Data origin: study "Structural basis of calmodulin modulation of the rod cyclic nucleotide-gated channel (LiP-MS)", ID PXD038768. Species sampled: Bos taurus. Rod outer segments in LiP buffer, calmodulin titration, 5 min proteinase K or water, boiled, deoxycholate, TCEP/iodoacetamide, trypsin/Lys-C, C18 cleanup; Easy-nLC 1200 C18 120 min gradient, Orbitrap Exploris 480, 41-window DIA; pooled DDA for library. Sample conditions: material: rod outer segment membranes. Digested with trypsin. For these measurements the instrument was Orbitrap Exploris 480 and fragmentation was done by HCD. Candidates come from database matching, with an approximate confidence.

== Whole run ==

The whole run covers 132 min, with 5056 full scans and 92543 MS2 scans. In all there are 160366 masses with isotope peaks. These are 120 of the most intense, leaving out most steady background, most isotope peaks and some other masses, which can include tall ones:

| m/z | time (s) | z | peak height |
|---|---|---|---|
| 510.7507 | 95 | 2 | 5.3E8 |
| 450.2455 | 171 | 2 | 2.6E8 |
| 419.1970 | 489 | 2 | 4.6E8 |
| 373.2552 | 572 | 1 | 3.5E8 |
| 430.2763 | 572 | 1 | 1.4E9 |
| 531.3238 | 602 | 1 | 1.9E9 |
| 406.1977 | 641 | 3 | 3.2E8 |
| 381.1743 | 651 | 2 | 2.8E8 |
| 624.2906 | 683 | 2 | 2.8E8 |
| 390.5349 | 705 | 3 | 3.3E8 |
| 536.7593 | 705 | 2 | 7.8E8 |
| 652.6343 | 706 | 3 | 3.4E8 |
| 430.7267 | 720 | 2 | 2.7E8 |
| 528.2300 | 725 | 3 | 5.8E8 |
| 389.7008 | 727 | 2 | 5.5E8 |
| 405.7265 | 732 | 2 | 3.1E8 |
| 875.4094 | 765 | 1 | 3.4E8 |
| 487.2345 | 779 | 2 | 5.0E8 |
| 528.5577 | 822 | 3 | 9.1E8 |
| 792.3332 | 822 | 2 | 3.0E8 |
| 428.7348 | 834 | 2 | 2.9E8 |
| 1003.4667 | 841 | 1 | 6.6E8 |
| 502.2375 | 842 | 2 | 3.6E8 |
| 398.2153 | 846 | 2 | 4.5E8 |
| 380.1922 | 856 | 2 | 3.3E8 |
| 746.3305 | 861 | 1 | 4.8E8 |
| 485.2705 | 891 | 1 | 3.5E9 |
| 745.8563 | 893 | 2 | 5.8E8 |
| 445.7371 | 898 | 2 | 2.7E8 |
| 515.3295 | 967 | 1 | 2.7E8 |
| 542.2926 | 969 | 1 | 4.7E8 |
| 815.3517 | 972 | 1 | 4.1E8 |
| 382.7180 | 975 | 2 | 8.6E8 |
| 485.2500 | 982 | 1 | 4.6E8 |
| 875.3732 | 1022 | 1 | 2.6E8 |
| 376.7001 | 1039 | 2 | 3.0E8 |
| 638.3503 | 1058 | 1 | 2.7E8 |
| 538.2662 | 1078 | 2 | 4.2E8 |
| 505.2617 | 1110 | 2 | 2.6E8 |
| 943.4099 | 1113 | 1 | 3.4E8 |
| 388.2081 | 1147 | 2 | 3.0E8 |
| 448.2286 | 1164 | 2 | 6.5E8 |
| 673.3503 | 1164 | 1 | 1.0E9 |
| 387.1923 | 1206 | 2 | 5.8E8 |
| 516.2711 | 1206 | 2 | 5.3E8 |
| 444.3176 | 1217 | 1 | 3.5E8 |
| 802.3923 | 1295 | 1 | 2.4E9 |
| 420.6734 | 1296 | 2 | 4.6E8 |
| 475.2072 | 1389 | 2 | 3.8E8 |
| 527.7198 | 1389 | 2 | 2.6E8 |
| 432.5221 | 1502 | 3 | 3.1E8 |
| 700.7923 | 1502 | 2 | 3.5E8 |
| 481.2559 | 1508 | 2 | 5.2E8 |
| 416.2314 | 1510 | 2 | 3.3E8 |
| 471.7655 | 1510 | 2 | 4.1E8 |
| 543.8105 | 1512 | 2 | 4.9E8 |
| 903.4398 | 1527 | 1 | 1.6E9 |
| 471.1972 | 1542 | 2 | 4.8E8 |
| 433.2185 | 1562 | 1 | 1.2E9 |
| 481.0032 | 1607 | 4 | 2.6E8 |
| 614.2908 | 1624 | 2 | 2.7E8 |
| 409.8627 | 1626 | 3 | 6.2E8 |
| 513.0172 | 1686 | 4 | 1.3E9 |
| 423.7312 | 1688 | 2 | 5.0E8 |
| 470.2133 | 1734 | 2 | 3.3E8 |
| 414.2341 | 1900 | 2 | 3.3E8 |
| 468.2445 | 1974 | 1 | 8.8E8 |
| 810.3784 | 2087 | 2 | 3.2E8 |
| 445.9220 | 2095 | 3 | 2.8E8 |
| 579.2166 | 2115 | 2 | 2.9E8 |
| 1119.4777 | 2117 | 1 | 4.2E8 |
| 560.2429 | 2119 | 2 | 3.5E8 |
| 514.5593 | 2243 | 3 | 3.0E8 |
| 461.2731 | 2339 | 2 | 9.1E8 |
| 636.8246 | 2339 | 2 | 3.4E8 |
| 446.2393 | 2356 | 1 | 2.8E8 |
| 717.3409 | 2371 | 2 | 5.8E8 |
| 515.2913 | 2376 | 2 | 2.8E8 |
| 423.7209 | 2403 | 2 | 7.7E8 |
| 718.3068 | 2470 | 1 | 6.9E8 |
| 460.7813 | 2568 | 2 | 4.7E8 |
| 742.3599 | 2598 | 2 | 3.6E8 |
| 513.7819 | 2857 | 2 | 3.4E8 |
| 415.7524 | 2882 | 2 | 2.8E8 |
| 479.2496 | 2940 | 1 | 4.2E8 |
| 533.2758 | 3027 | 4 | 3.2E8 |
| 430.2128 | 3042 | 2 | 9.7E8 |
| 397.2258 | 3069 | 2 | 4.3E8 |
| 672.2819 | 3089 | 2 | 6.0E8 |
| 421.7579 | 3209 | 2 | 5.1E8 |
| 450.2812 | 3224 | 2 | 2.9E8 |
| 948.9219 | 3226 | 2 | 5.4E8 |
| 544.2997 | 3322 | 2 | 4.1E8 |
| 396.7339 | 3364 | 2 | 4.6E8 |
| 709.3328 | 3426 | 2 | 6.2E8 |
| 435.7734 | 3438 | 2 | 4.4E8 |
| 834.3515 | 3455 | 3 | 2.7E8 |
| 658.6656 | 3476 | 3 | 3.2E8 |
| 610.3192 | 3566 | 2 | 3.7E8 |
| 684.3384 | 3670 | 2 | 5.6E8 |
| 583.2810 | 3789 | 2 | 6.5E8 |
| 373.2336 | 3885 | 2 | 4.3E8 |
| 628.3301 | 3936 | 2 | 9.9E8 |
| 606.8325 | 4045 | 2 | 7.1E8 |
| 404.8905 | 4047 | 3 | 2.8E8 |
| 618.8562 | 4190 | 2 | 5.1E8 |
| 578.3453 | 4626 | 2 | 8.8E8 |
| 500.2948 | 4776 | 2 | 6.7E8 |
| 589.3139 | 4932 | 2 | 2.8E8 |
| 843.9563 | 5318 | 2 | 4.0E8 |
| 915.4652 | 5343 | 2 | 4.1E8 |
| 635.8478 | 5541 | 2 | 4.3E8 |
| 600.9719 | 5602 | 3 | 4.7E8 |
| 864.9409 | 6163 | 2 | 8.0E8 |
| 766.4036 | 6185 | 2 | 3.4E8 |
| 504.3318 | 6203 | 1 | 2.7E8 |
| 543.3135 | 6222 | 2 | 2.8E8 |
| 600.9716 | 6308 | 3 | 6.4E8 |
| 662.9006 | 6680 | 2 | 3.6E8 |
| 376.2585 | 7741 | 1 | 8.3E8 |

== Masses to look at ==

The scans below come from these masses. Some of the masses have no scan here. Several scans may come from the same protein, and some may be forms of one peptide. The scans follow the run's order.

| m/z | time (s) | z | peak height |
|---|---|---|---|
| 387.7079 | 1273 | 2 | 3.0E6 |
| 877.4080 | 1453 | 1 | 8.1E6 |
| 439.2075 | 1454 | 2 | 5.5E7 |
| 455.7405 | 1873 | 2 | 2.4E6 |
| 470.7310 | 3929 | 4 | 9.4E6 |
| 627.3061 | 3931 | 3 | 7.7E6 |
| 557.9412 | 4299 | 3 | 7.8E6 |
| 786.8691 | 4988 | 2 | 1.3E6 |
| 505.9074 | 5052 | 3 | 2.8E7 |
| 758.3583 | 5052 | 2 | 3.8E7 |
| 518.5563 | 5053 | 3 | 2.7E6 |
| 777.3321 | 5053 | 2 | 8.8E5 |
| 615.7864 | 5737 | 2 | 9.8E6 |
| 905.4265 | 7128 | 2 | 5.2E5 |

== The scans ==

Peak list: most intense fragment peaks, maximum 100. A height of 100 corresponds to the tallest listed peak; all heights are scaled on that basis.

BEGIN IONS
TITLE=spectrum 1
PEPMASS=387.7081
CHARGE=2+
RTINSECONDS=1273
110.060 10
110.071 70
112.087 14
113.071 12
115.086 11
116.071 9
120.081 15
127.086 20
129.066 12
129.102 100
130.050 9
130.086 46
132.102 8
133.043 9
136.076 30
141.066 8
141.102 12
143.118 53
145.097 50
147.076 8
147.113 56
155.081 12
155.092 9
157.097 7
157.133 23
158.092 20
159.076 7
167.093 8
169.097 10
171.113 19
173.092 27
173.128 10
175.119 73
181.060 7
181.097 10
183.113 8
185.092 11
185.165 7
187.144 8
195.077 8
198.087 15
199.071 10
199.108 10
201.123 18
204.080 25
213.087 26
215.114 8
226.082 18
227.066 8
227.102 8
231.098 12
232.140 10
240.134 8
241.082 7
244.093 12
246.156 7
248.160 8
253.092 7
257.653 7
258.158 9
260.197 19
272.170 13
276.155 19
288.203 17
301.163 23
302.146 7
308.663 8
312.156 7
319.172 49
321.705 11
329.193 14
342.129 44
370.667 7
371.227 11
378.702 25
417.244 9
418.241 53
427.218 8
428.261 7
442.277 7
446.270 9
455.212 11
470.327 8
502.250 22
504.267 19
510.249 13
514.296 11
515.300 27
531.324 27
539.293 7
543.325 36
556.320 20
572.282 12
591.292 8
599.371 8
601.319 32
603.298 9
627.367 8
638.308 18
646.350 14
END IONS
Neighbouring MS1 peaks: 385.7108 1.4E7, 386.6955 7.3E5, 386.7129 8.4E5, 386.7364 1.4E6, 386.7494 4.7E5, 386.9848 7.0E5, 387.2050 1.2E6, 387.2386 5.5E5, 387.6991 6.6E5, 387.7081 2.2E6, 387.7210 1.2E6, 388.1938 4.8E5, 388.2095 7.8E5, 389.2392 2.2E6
Peptide matches: {"QDIVSGR": "high, 99%"}
Protein: Protein 4.1 (EPB41, Q9N179)
Explained peaks:
175.12	y1+
232.14	y2+
319.17	y3+
418.24	y4+
531.32	y5+
646.35	y6+
244.09	b2+
158.09	y1-NH3+
215.11	y2-NH3+
301.16	y3-H2O+
302.15	y3-NH3+
514.30	y5-NH3+
257.65	y5-NH3++
226.08	b2-H2O+
227.07	b2-NH3+
378.70	p-H2O++
112.09	imm(R-NH3)

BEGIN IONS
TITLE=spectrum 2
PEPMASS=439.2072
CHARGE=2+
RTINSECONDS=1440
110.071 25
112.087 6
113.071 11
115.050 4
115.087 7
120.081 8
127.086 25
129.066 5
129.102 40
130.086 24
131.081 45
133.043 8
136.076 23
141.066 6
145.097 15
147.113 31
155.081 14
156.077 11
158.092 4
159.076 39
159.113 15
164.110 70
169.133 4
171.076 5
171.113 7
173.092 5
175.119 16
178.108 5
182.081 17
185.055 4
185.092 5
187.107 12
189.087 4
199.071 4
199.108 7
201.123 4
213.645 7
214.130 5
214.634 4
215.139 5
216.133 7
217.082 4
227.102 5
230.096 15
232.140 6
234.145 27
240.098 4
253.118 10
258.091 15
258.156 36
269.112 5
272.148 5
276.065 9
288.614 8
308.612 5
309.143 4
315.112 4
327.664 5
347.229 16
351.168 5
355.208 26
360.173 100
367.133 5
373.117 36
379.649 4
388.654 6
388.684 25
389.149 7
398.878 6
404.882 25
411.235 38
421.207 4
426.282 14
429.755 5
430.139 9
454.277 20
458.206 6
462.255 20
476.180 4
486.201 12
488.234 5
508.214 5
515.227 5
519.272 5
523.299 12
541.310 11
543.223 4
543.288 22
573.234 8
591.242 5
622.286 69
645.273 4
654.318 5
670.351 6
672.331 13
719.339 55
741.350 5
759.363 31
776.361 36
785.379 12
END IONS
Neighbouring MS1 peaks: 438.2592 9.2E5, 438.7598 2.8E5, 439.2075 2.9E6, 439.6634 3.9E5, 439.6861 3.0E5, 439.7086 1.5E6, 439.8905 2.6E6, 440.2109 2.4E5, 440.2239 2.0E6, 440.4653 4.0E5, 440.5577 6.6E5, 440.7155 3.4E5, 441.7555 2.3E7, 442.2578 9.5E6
Peptide matches: {"TGPC(+57.02)DLSK": "high, 99%"}
Protein: Regulator of G-protein signaling 9-binding protein (RGS9BP, Q8MJG0)
Explained peaks:
147.11	y1+
234.15	y2+
347.23	y3+
462.26	y4+
622.29	y5+
719.34	y6+
360.17	y6++
776.36	y7+
388.68	y7++
159.08	b2+
129.10	y1-H2O+
130.09	y1-NH3+
216.13	y2-H2O+
351.17	y6-H2O++
141.07	b2-H2O+
131.08	a2+
315.11	int(GPC(+57.02))
373.12	int(PC(+57.02)D)
389.15	int(C(+57.02)DL)
430.14	int(GPC(+57.02)D)
476.18	int(C(+57.02)DLS)
486.20	int(PC(+57.02)DL)
573.23	int(PC(+57.02)DLS)
133.04	imm(C(cam))

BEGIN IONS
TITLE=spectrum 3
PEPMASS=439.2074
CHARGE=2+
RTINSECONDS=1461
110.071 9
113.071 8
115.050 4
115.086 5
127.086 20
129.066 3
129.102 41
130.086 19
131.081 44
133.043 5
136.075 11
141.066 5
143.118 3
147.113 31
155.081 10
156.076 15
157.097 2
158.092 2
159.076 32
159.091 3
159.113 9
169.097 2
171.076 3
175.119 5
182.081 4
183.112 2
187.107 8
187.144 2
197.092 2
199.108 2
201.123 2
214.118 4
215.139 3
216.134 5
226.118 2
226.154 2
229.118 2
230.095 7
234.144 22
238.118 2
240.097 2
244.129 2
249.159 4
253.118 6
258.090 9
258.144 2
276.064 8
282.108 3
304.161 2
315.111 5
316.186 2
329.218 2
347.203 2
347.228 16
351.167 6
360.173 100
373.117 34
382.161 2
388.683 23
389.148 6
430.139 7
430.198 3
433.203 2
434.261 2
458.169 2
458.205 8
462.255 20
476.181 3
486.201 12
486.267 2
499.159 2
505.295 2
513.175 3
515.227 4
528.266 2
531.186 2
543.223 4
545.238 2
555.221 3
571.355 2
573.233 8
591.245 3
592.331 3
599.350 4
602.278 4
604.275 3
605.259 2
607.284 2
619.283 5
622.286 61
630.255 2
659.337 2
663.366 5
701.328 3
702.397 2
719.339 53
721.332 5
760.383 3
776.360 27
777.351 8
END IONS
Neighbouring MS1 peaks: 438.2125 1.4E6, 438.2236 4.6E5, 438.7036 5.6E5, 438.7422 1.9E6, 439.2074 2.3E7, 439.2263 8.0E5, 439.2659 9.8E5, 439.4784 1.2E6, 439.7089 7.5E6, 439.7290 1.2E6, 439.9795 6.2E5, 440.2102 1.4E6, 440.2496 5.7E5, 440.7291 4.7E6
The same precursor as scan 2 and at about the same time. Shared peaks include scan 2's y2+, y3+, y4+, y5+, y6+, y6++, y7+ and y7++.
Peptide matches: {"TGPC(+57.02)DLSK": "high, 99%"}
Protein: Regulator of G-protein signaling 9-binding protein (RGS9BP, Q8MJG0)
Explained peaks:
147.11	y1+
234.14	y2+
347.23	y3+
462.26	y4+
622.29	y5+
719.34	y6+
360.17	y6++
776.36	y7+
388.68	y7++
159.08	b2+
531.19	b5+
129.10	y1-H2O+
130.09	y1-NH3+
216.13	y2-H2O+
329.22	y3-H2O+
604.28	y5-H2O+
605.26	y5-NH3+
701.33	y6-H2O+
351.17	y6-H2O++
141.07	b2-H2O+
238.12	b3-H2O+
513.18	b5-H2O+
131.08	a2+
430.20	p-H2O++
127.09	int(GP-CO)
155.08	int(GP)
183.11	int(LS-H2O)
201.12	int(LS)
229.12	int(DL)
230.10	int(PC(+57.02)-CO)
258.09	int(PC(+57.02))
276.06	int(C(+57.02)D)
315.11	int(GPC(+57.02))
373.12	int(PC(+57.02)D)
389.15	int(C(+57.02)DL)
430.14	int(GPC(+57.02)D)
476.18	int(C(+57.02)DLS)
486.20	int(PC(+57.02)DL)
573.23	int(PC(+57.02)DLS)
133.04	imm(C(cam))

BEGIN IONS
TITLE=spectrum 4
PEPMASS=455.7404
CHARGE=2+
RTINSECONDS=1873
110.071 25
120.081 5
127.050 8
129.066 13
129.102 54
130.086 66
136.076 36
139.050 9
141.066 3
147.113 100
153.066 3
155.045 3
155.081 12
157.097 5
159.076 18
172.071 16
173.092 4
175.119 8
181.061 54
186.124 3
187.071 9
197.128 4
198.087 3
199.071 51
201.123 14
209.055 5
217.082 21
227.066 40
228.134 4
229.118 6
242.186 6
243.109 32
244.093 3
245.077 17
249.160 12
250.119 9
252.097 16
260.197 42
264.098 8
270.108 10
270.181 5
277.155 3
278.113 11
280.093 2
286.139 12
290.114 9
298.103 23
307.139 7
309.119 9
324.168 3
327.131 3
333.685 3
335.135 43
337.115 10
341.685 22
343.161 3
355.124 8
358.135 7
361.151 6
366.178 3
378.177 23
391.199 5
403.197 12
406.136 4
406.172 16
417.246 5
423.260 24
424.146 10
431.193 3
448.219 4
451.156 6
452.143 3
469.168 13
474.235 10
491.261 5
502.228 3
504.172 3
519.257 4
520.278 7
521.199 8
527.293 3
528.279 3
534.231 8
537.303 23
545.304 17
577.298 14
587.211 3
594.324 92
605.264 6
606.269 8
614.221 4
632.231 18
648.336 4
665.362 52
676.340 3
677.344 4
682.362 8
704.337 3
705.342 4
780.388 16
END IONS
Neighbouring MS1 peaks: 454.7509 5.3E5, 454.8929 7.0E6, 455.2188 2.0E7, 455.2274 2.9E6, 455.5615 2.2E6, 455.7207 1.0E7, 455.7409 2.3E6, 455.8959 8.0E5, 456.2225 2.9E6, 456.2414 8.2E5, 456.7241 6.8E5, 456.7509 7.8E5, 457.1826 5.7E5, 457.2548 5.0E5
Peptide matches: none found

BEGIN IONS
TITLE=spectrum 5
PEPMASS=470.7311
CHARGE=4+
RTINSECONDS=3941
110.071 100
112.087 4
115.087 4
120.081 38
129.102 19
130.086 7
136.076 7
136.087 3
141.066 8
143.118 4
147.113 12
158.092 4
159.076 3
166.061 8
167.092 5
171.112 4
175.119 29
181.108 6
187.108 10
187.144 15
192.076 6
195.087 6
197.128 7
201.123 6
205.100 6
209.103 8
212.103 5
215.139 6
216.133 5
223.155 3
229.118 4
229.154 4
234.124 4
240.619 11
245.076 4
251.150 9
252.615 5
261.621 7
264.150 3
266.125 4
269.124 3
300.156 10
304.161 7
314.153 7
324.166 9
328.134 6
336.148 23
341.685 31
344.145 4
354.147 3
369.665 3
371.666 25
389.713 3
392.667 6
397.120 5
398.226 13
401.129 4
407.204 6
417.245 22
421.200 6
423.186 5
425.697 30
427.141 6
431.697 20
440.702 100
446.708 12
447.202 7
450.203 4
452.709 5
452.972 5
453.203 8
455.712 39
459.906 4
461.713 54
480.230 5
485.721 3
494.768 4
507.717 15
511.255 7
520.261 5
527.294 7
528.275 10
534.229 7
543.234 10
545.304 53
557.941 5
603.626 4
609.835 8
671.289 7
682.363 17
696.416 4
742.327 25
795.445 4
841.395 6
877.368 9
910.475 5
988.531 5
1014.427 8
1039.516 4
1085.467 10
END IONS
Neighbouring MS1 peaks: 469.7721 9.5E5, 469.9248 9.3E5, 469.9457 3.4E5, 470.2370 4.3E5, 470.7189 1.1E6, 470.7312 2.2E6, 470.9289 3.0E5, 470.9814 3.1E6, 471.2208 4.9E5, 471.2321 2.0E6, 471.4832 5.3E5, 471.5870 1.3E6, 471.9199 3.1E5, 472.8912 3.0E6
Peptide matches: {"AHRDFDVEDLHQLER": "high, 99%"}
Protein: Regulator of G-protein signaling 9-binding protein (RGS9BP, Q8MJG0)
Explained peaks:
175.12	y1+
304.16	y2+
417.25	y3+
545.30	y4+
682.36	y5+
341.69	y5++
795.45	y6+
398.23	y6++
910.48	y7+
1039.52	y8+
520.26	y8++
557.94	y13+++
603.63	y14+++
452.97	y14++++
209.10	b2+
480.23	b4+
240.62	b4++
314.15	b5++
742.33	b6+
371.67	b6++
841.40	b7+
421.20	b7++
485.72	b8++
1085.47	b9+
543.23	b9++
158.09	y1-NH3+
527.29	y4-H2O+
528.28	y4-NH3+
264.15	y4-H2O++
389.71	y6-NH3++
511.26	y8-H2O++
534.23	b9-H2O++
181.11	a2+
201.12	int(VE-CO)
223.16	int(LH-CO)
229.12	int(VE)
245.08	int(ED)
251.15	int(LH)
266.13	int(HQ)
344.15	int(DVE)
110.07	imm(H)
112.09	imm(R-NH3)
120.08	imm(F)

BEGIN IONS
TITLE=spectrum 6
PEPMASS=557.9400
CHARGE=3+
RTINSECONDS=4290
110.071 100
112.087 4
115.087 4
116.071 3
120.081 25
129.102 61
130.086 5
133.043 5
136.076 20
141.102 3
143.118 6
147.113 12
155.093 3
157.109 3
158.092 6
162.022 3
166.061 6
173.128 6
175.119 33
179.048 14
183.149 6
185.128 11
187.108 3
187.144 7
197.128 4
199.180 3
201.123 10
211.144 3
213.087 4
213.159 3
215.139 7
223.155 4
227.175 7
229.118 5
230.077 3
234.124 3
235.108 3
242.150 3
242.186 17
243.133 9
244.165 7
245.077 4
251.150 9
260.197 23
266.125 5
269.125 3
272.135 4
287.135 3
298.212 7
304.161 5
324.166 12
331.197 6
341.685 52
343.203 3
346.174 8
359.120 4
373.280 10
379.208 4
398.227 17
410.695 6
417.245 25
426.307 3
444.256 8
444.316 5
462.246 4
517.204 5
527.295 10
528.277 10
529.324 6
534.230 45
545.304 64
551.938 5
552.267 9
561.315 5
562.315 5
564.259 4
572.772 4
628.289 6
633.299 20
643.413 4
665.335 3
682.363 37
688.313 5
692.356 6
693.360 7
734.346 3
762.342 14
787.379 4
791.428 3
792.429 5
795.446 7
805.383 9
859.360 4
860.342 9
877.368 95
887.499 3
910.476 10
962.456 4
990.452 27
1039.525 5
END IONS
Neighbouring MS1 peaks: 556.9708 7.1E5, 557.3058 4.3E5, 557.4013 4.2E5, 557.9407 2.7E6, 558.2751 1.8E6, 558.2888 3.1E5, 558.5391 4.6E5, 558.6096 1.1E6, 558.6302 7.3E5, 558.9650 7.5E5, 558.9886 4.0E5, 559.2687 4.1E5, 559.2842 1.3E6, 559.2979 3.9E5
Against scan 5, the neutral mass is about 208.10 Da lighter. Recurring here: scan 5's y3+, y4+, y5+, y5++, y6+, y6++, y7+ and y8+. Moved by the same mass: scan 5's b4+ to 272.14 (b2+ here), b6+ to 534.23 (b4+ here), b7+ to 633.30 (b5+ here), b9+ to 877.37 (b7+ here).
Peptide matches: {"RDFDVEDLHQLER": "high, 99%"}
Protein: Regulator of G-protein signaling 9-binding protein (RGS9BP, Q8MJG0)
Explained peaks:
175.12	y1+
304.16	y2+
417.25	y3+
545.30	y4+
682.36	y5+
341.69	y5++
795.45	y6+
398.23	y6++
910.48	y7+
1039.53	y8+
272.14	b2+
534.23	b4+
633.30	b5+
762.34	b6+
877.37	b7+
990.45	b8+
564.26	b9++
628.29	b10++
157.11	y1-H2O+
158.09	y1-NH3+
287.14	y2-NH3+
527.30	y4-H2O+
528.28	y4-NH3+
665.34	y5-NH3+
517.20	b4-NH3+
859.36	b7-H2O+
860.34	b7-NH3+
734.35	a6+
962.46	a8+
551.94	p-H2O+++
552.27	p-NH3+++
201.12	int(VE-CO)
215.14	int(LE-CO)
223.16	int(LH-CO)
229.12	int(VE)
242.15	int(QL)
243.13	int(LE)
245.08	int(ED)
251.15	int(LH)
266.13	int(HQ)
379.21	int(LHQ)
110.07	imm(H)
112.09	imm(R-NH3)
120.08	imm(F)

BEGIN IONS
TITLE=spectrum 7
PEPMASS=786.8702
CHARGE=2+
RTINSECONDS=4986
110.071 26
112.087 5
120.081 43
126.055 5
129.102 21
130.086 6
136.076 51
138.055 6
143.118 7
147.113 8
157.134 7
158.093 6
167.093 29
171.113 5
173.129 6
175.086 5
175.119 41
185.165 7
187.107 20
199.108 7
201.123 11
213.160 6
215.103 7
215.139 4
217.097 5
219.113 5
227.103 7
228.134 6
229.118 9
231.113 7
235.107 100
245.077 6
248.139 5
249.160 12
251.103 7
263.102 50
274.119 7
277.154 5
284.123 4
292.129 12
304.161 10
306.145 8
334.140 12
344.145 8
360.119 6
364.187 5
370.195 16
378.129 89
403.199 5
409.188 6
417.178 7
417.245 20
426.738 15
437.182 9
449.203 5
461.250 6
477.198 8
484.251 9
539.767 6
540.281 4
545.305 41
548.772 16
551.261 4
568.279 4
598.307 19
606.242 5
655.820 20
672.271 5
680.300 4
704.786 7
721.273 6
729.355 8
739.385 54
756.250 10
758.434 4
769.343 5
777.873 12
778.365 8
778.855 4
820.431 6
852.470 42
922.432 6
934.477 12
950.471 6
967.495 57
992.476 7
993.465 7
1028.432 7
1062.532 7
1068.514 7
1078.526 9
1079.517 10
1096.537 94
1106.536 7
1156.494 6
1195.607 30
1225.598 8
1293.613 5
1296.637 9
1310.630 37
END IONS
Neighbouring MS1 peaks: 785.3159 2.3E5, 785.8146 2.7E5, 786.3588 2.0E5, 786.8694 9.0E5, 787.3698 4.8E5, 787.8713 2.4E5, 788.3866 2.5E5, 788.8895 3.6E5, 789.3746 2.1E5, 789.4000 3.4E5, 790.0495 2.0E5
Compared with scan 6, the neutral mass is about 99.07 Da lighter. The peaks in common include scan 6's y1+, y2+, y3+ and y4+.
Peptide matches: {"DFDVEDLH(+57.02)QLER": "fairly high, 90%"}
Protein: Regulator of G-protein signaling 9-binding protein (RGS9BP, Q8MJG0)
Explained peaks:
175.12	y1+
304.16	y2+
417.25	y3+
545.31	y4+
739.39	y5+
852.47	y6+
426.74	y6++
967.50	y7+
484.25	y7++
1096.54	y8+
548.77	y8++
1195.61	y9+
598.31	y9++
1310.63	y10+
655.82	y10++
729.36	y11++
263.10	b2+
378.13	b3+
477.20	b4+
606.24	b5+
721.27	b6+
1028.43	b8+
1156.49	b9+
158.09	y1-NH3+
950.47	y7-NH3+
1078.53	y8-H2O+
1079.52	y8-NH3+
539.77	y8-H2O++
1293.61	y10-NH3+
360.12	b3-H2O+
235.11	a2+
449.20	a4+
187.11	int(DV-CO)
201.12	int(VE-CO)
215.10	int(DV)
229.12	int(VE)
245.08	int(ED)
344.15	int(DVE)
551.26	int(DLH(+57.02)Q)
110.07	imm(H)
112.09	imm(R-NH3)
120.08	imm(F)

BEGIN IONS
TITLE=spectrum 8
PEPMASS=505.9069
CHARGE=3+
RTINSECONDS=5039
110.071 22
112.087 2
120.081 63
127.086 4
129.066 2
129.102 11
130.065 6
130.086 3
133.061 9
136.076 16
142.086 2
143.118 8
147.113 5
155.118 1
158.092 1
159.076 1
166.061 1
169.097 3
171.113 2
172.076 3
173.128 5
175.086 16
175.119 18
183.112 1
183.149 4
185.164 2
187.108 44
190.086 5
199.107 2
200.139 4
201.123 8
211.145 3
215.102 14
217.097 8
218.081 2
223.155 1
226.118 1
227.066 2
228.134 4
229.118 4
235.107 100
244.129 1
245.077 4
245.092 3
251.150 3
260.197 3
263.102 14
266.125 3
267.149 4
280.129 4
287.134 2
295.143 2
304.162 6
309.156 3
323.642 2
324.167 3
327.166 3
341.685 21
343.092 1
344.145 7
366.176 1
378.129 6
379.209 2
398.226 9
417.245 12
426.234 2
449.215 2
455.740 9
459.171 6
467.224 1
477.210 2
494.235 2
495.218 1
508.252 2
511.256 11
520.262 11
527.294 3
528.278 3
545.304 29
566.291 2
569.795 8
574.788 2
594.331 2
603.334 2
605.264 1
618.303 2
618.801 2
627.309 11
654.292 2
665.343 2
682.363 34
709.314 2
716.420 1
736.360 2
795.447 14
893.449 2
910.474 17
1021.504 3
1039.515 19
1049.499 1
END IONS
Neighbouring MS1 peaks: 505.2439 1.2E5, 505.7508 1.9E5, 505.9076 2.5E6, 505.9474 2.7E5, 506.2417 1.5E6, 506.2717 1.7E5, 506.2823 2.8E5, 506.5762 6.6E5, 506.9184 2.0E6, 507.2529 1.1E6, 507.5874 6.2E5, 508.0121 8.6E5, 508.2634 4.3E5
Relative to scan 7, the neutral mass is about 57.03 Da lighter. The peaks in common include scan 7's b2+, b3+, y1+, y2+, y3+ and y4+. Shifted by that mass, divided by the ion's charge: that scan's y5+ to 682.36, y6+ to 795.45, y6++ to 398.23, y7+ to 910.47, y7++ to 455.74.
Peptide matches: {"DFDVEDLHQLER": "high, 99%"}
Protein: Regulator of G-protein signaling 9-binding protein (RGS9BP, Q8MJG0)
Explained peaks:
175.12	y1+
304.16	y2+
417.25	y3+
545.30	y4+
682.36	y5+
341.69	y5++
795.45	y6+
398.23	y6++
910.47	y7+
455.74	y7++
1039.52	y8+
520.26	y8++
569.80	y9++
627.31	y10++
263.10	b2+
378.13	b3+
158.09	y1-NH3+
287.13	y2-NH3+
527.29	y4-H2O+
528.28	y4-NH3+
893.45	y7-NH3+
1021.50	y8-H2O+
511.26	y8-H2O++
618.30	y10-H2O++
618.80	y10-NH3++
245.09	b2-H2O+
235.11	a2+
187.11	int(DV-CO)
201.12	int(VE-CO)
215.10	int(DV)
223.16	int(LH-CO)
227.07	int(ED-H2O)
229.12	int(VE)
245.08	int(ED)
251.15	int(LH)
266.13	int(HQ)
344.15	int(DVE)
366.18	int(DLH)
379.21	int(LHQ)
459.17	int(DVED)
494.24	int(DLHQ)
495.22	int(EDLH)
508.25	int(HQLE)
110.07	imm(H)
112.09	imm(R-NH3)
120.08	imm(F)

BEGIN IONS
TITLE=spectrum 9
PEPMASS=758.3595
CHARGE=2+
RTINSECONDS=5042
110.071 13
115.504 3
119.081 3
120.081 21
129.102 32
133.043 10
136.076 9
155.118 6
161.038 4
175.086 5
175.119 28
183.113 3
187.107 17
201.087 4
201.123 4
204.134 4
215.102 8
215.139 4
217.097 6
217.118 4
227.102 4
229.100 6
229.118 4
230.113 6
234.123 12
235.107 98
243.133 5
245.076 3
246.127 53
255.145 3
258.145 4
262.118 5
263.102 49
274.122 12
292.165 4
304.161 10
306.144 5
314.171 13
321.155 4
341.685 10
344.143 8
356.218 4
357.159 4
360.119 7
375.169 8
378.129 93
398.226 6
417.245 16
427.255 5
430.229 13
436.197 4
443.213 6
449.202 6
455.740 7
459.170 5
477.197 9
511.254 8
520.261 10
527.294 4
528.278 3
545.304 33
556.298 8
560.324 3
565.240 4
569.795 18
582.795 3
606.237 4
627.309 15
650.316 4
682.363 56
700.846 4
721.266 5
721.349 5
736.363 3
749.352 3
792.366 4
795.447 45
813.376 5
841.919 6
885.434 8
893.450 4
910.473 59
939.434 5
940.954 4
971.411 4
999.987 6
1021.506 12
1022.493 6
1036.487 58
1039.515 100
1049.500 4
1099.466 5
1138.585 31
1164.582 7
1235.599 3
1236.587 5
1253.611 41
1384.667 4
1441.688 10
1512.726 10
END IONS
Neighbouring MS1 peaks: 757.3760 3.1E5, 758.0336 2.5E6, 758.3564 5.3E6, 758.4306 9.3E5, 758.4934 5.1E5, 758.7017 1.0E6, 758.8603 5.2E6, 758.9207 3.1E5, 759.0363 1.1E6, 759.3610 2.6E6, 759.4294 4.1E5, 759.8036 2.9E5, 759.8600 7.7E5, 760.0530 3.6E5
Same neutral mass as scan 8, in a different charge state and at about the same time. Shared peaks include that scan's y6+, y6++, y7+, y7++, y8+, y8++, y9++ and y10++.
Peptide matches: {"DFDVEDLHQLER": "high, 99%"}
Protein: Regulator of G-protein signaling 9-binding protein (RGS9BP, Q8MJG0)
Explained peaks:
175.12	y1+
304.16	y2+
417.25	y3+
545.30	y4+
682.36	y5+
795.45	y6+
398.23	y6++
910.47	y7+
455.74	y7++
1039.52	y8+
520.26	y8++
1138.59	y9+
569.80	y9++
1253.61	y10+
627.31	y10++
700.85	y11++
263.10	b2+
378.13	b3+
477.20	b4+
606.24	b5+
721.27	b6+
971.41	b8+
1099.47	b9+
527.29	y4-H2O+
528.28	y4-NH3+
893.45	y7-NH3+
1021.51	y8-H2O+
1022.49	y8-NH3+
511.25	y8-H2O++
1235.60	y10-H2O+
1236.59	y10-NH3+
360.12	b3-H2O+
235.11	a2+
449.20	a4+
749.35	p-H2O++
187.11	int(DV-CO)
201.12	int(VE-CO)
215.10	int(DV)
215.14	int(LE-CO)
229.12	int(VE)
243.13	int(LE)
245.08	int(ED)
344.14	int(DVE)
459.17	int(DVED)
110.07	imm(H)
120.08	imm(F)

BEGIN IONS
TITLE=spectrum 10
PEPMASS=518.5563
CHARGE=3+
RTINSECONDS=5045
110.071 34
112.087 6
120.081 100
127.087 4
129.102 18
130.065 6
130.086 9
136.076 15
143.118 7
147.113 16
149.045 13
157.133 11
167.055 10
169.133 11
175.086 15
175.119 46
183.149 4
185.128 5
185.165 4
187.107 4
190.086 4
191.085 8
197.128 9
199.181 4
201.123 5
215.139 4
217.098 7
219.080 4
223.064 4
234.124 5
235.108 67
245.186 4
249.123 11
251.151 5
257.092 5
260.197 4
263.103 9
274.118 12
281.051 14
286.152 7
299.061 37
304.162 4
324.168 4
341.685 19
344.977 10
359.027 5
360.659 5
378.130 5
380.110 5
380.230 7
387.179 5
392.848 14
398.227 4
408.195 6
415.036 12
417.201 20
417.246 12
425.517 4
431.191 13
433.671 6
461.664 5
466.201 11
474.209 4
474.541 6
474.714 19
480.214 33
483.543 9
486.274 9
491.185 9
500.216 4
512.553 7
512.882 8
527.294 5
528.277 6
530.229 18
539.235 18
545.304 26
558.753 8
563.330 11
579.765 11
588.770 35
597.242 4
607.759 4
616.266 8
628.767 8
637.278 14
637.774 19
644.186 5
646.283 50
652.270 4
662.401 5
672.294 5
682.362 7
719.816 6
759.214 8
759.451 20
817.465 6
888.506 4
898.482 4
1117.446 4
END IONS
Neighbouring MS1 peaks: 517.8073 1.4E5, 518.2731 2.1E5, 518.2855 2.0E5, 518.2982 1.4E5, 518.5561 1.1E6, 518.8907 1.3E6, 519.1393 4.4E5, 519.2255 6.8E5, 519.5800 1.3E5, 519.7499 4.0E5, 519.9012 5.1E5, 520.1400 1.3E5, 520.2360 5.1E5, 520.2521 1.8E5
Compared with scan 7, this peptide measures about 19.08 Da lighter. Shared peaks include that scan's b2+, b3+, y1+, y2+, y3+ and y4+. Shifted by that mass, divided by the ion's charge: that scan's y7++ to 474.71, y8++ to 539.24, y9++ to 588.77, y10++ to 646.28, y11++ to 719.82.
Peptide matches: {"DFDVEDLHQLER + a calcium ion in place of two protons (+37.947 Da) (site open)": "fairly high, 90%"}
Protein: Regulator of G-protein signaling 9-binding protein (RGS9BP, Q8MJG0)
Explained peaks:
175.12	y1+
304.16	y2+
417.25	y3+
545.30	y4+
682.36	y5+
341.69	y5++
398.23	y6++
474.71	y7++
539.24	y8++
588.77	y9++
392.85	y9+++
646.28	y10++
431.19	y10+++
719.82	y11++
480.21	y11+++
263.10	b2+
378.13	b3+
759.21	b6+
286.15	y2-H2O+
527.29	y4-H2O+
528.28	y4-NH3+
466.20	y7-NH3++
530.23	y8-H2O++
579.77	y9-H2O++
637.28	y10-H2O++
637.77	y10-NH3++
235.11	a2+
512.55	p-H2O+++
512.88	p-NH3+++
251.15	int(LH)
110.07	imm(H)
112.09	imm(R-NH3)
120.08	imm(F)

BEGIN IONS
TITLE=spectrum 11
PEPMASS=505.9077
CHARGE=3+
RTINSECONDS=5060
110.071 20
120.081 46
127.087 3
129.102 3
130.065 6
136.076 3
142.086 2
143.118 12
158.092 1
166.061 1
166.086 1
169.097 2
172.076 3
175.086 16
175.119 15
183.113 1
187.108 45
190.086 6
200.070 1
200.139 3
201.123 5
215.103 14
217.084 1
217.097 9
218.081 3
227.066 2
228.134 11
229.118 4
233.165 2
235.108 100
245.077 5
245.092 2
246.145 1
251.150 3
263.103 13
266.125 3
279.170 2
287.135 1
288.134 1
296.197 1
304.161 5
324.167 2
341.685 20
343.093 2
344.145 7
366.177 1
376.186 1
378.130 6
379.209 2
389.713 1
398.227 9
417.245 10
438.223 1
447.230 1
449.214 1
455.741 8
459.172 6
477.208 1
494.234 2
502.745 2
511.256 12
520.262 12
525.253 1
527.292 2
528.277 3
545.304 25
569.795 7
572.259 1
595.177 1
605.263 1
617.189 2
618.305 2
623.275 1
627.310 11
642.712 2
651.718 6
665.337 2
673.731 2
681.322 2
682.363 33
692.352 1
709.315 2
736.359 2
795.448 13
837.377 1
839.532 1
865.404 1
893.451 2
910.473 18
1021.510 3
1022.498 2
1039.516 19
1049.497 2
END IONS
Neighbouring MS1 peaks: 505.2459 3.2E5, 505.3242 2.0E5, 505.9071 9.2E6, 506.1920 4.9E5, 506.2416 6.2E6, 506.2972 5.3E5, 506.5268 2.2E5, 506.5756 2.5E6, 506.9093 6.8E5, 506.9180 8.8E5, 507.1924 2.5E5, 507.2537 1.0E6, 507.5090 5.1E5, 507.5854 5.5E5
The same precursor as scan 8 and at about the same time. Shared peaks include that scan's y6+, y6++, y7+, y7++, y8+, y8++, y9++ and y10++.
Peptide matches: {"DFDVEDLHQLER": "high, 99%"}
Protein: Regulator of G-protein signaling 9-binding protein (RGS9BP, Q8MJG0)
Explained peaks:
175.12	y1+
304.16	y2+
417.25	y3+
545.30	y4+
682.36	y5+
341.69	y5++
795.45	y6+
398.23	y6++
910.47	y7+
455.74	y7++
1039.52	y8+
520.26	y8++
569.80	y9++
627.31	y10++
263.10	b2+
378.13	b3+
158.09	y1-NH3+
287.14	y2-NH3+
527.29	y4-H2O+
528.28	y4-NH3+
665.34	y5-NH3+
389.71	y6-NH3++
893.45	y7-NH3+
447.23	y7-NH3++
1021.51	y8-H2O+
1022.50	y8-NH3+
511.26	y8-H2O++
618.31	y10-H2O++
245.09	b2-H2O+
477.21	b8-H2O++
235.11	a2+
187.11	int(DV-CO)
201.12	int(VE-CO)
215.10	int(DV)
217.08	int(ED-CO)
227.07	int(ED-H2O)
229.12	int(VE)
245.08	int(ED)
251.15	int(LH)
266.13	int(HQ)
344.15	int(DVE)
366.18	int(DLH)
379.21	int(LHQ)
459.17	int(DVED)
494.23	int(DLHQ)
110.07	imm(H)
120.08	imm(F)

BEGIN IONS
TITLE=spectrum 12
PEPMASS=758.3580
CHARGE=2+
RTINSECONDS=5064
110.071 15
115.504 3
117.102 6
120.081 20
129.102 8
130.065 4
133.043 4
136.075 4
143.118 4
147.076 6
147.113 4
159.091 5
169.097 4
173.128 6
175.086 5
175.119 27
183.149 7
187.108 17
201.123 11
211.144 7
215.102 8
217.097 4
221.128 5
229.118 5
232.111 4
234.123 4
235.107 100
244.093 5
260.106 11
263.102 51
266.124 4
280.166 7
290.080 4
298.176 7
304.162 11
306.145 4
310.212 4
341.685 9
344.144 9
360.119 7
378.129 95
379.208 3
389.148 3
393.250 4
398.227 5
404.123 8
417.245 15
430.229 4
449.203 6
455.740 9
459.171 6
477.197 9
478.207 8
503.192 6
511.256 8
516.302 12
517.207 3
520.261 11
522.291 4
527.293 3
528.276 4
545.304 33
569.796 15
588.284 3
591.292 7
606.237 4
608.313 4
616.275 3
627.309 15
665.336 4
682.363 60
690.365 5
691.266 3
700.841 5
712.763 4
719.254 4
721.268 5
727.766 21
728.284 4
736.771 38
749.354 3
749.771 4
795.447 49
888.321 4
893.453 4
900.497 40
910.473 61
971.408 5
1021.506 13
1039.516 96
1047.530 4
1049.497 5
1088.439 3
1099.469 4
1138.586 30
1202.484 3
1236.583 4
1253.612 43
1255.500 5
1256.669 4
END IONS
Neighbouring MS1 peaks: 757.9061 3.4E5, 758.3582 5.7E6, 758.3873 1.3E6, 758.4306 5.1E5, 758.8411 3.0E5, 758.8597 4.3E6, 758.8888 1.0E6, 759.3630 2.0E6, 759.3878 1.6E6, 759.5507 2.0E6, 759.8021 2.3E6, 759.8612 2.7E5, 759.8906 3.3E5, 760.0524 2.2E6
Same neutral mass as scan 11, at another charge and at about the same time. Recurring here: that scan's y6+, y6++, y7+, y7++, y8+, y8++, y9++ and y10++.
Peptide matches: {"DFDVEDLHQLER": "high, 99%"}
Protein: Regulator of G-protein signaling 9-binding protein (RGS9BP, Q8MJG0)
Explained peaks:
175.12	y1+
304.16	y2+
417.25	y3+
545.30	y4+
682.36	y5+
795.45	y6+
398.23	y6++
910.47	y7+
455.74	y7++
1039.52	y8+
520.26	y8++
1138.59	y9+
569.80	y9++
1253.61	y10+
627.31	y10++
700.84	y11++
263.10	b2+
378.13	b3+
477.20	b4+
606.24	b5+
721.27	b6+
971.41	b8+
1099.47	b9+
527.29	y4-H2O+
528.28	y4-NH3+
665.34	y5-NH3+
893.45	y7-NH3+
1021.51	y8-H2O+
511.26	y8-H2O++
1236.58	y10-NH3+
360.12	b3-H2O+
235.11	a2+
449.20	a4+
749.35	p-H2O++
187.11	int(DV-CO)
201.12	int(VE-CO)
215.10	int(DV)
229.12	int(VE)
266.12	int(HQ)
344.14	int(DVE)
379.21	int(LHQ)
459.17	int(DVED)
110.07	imm(H)
120.08	imm(F)

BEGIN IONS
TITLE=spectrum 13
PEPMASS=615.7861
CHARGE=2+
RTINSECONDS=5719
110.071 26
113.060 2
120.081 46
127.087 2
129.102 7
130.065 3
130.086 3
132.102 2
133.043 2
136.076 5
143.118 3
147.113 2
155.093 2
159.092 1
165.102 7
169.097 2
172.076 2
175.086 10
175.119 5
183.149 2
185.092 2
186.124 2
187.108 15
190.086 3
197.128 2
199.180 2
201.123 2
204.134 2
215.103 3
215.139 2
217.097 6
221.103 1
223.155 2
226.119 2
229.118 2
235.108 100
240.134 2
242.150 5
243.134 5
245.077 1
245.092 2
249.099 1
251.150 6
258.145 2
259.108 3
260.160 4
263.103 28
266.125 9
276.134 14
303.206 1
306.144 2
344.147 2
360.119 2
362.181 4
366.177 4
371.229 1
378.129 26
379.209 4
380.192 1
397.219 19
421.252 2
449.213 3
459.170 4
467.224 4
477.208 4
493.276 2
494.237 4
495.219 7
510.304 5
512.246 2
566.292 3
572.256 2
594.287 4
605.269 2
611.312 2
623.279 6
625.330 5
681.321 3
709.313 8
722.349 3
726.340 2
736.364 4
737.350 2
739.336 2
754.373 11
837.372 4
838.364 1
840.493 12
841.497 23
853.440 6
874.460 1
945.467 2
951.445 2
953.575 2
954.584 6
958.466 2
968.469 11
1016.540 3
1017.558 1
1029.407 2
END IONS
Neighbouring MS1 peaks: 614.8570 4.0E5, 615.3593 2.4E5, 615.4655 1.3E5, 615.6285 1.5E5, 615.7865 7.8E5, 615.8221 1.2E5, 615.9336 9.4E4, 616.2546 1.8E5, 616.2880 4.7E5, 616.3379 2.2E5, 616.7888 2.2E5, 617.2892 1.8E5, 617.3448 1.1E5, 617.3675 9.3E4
Relative to scan 8, the neutral mass is about 285.14 Da lighter. Recurring here: scan 8's b2+ and b3+. Shifted by that mass: scan 8's y3+ to 132.10 (y1+ here), y4+ to 260.16 (y2+ here), y5+ to 397.22 (y3+ here), y6+ to 510.30 (y4+ here), y7+ to 625.33 (y5+ here).
Peptide matches: {"DFDVEDLHQL": "high, 99%"}
Protein: Regulator of G-protein signaling 9-binding protein (RGS9BP, Q8MJG0)
Explained peaks:
132.10	y1+
260.16	y2+
397.22	y3+
510.30	y4+
625.33	y5+
754.37	y6+
853.44	y7+
968.47	y8+
263.10	b2+
378.13	b3+
242.15	y2-H2O+
243.13	y2-NH3+
379.21	y3-H2O+
380.19	y3-NH3+
493.28	y4-NH3+
736.36	y6-H2O+
737.35	y6-NH3+
951.45	y8-NH3+
245.09	b2-H2O+
360.12	b3-H2O+
477.21	b8-H2O++
235.11	a2+
187.11	int(DV-CO)
201.12	int(VE-CO)
215.10	int(DV)
223.16	int(LH-CO)
229.12	int(VE)
245.08	int(ED)
251.15	int(LH)
266.13	int(HQ)
344.15	int(DVE)
366.18	int(DLH)
459.17	int(DVED)
494.24	int(DLHQ)
495.22	int(EDLH)
110.07	imm(H)
120.08	imm(F)

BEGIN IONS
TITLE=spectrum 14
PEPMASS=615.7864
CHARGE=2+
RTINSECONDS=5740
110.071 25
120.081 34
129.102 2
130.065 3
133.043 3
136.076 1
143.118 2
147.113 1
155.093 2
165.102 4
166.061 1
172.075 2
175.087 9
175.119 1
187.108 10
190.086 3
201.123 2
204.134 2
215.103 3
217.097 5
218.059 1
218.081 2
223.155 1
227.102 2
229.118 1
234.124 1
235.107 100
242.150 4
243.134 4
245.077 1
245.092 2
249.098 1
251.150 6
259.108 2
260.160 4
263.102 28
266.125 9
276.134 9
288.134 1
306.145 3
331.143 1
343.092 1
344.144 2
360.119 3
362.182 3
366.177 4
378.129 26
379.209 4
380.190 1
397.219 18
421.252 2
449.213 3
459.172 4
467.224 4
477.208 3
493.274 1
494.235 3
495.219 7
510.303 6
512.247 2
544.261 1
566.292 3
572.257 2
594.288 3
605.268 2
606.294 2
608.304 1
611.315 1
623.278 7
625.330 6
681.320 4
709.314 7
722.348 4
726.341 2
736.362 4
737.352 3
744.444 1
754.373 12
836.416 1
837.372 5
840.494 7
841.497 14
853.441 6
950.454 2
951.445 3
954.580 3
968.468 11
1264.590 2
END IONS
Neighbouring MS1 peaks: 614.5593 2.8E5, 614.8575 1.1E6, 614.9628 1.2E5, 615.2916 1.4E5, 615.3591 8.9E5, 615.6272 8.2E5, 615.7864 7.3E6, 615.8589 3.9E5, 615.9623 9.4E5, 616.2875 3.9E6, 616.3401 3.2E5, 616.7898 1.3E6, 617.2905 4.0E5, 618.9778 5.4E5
Same precursor as scan 13 and at about the same time. The peaks in common include scan 13's b3+, y2+, y3+, y4+, y5+, y6+, y7+ and y8+.
Peptide matches: {"DFDVEDLHQL": "high, 99%"}
Protein: Regulator of G-protein signaling 9-binding protein (RGS9BP, Q8MJG0)
Explained peaks:
260.16	y2+
397.22	y3+
510.30	y4+
625.33	y5+
754.37	y6+
853.44	y7+
968.47	y8+
263.10	b2+
378.13	b3+
242.15	y2-H2O+
243.13	y2-NH3+
379.21	y3-H2O+
380.19	y3-NH3+
493.27	y4-NH3+
608.30	y5-NH3+
736.36	y6-H2O+
737.35	y6-NH3+
836.42	y7-NH3+
950.45	y8-H2O+
951.45	y8-NH3+
245.09	b2-H2O+
360.12	b3-H2O+
477.21	b8-H2O++
235.11	a2+
187.11	int(DV-CO)
201.12	int(VE-CO)
215.10	int(DV)
223.16	int(LH-CO)
229.12	int(VE)
245.08	int(ED)
251.15	int(LH)
266.13	int(HQ)
344.14	int(DVE)
366.18	int(DLH)
459.17	int(DVED)
494.24	int(DLHQ)
495.22	int(EDLH)
110.07	imm(H)
120.08	imm(F)

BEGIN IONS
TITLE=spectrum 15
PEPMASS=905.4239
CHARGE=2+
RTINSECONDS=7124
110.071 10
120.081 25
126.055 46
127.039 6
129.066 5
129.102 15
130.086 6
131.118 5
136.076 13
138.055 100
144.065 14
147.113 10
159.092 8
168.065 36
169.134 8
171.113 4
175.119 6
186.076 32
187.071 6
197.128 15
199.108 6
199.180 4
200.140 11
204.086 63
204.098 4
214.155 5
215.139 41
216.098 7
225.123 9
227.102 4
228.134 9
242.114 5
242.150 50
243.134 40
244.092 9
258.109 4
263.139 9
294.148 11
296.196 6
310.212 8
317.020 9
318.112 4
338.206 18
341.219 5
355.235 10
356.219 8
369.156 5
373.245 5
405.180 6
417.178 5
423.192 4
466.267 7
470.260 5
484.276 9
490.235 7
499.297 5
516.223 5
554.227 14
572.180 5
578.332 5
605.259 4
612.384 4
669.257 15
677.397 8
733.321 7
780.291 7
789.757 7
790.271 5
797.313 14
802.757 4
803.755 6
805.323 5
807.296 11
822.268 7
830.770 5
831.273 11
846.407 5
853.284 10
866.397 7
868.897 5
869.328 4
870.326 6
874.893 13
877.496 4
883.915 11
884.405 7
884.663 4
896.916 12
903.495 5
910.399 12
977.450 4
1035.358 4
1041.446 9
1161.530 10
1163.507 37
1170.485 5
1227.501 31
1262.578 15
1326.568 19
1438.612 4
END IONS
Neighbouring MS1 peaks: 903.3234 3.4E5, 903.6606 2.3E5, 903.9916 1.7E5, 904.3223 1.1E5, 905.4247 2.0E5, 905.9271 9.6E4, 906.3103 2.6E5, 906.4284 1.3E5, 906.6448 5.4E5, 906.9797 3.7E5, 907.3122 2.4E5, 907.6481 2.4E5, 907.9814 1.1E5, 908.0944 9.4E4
Peptide matches: {"EILQVGEMIQDMEM(+15.99)K": "high, 99%"}
Protein: Regulator of G-protein signaling 9-binding protein (RGS9BP, Q8MJG0)
Explained peaks:
147.11	y1+
294.15	y2+
423.19	y3+
554.23	y4+
669.26	y5+
797.31	y6+
910.40	y7+
1041.45	y8+
1170.49	y9+
1227.50	y10+
1326.57	y11+
243.13	b2+
356.22	b3+
484.28	b4+
129.10	y1-H2O+
130.09	y1-NH3+
405.18	y3-H2O+
490.24	y4-CH4SO+
733.32	y6-CH4SO+
780.29	y6-NH3+
846.41	y7-CH4SO+
1163.51	y10-CH4SO+
605.26	y10-H2O++
1262.58	y11-CH4SO+
225.12	b2-H2O+
338.21	b3-H2O+
466.27	b4-H2O+
215.14	a2+
896.92	p-NH3++
318.11	int(GEM)
341.22	int(LQV)
355.24	int(ILQ)
417.18	int(VGEM)

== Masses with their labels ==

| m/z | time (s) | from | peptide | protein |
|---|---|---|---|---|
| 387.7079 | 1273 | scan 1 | QDIVSGR | EPB41 |
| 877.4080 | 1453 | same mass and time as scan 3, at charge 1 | TGPC(+57.02)DLSK | RGS9BP |
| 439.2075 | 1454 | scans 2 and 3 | TGPC(+57.02)DLSK | RGS9BP |
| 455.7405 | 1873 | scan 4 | unassigned | - |
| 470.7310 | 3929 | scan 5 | AHRDFDVEDLHQLER | RGS9BP |
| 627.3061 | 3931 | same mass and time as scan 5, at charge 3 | AHRDFDVEDLHQLER | RGS9BP |
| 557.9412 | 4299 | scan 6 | RDFDVEDLHQLER | RGS9BP |
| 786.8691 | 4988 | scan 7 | DFDVEDLH(+57.02)QLER | RGS9BP |
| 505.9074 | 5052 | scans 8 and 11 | DFDVEDLHQLER | RGS9BP |
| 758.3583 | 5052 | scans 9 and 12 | DFDVEDLHQLER | RGS9BP |
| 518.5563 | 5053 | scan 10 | DFDVEDLHQLER + a calcium ion in place of two protons (+37.947 Da) (site open) | RGS9BP |
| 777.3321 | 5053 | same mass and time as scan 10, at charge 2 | DFDVEDLHQLER + a calcium ion in place of two protons (+37.947 Da) (site open) | RGS9BP |
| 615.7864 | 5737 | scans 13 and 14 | DFDVEDLHQL | RGS9BP |
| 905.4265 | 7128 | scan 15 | EILQVGEMIQDMEM(+15.99)K | RGS9BP |

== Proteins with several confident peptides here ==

- Scans 2, 3, 5, 6, 7, 8, 9, 10, 11, 12, 13, 14 and 15: 6 peptides of Regulator of G-protein signaling 9-binding protein (RGS9BP, Q8MJG0). These scans cover residues 138-167 and 205-212 of its 237 residues.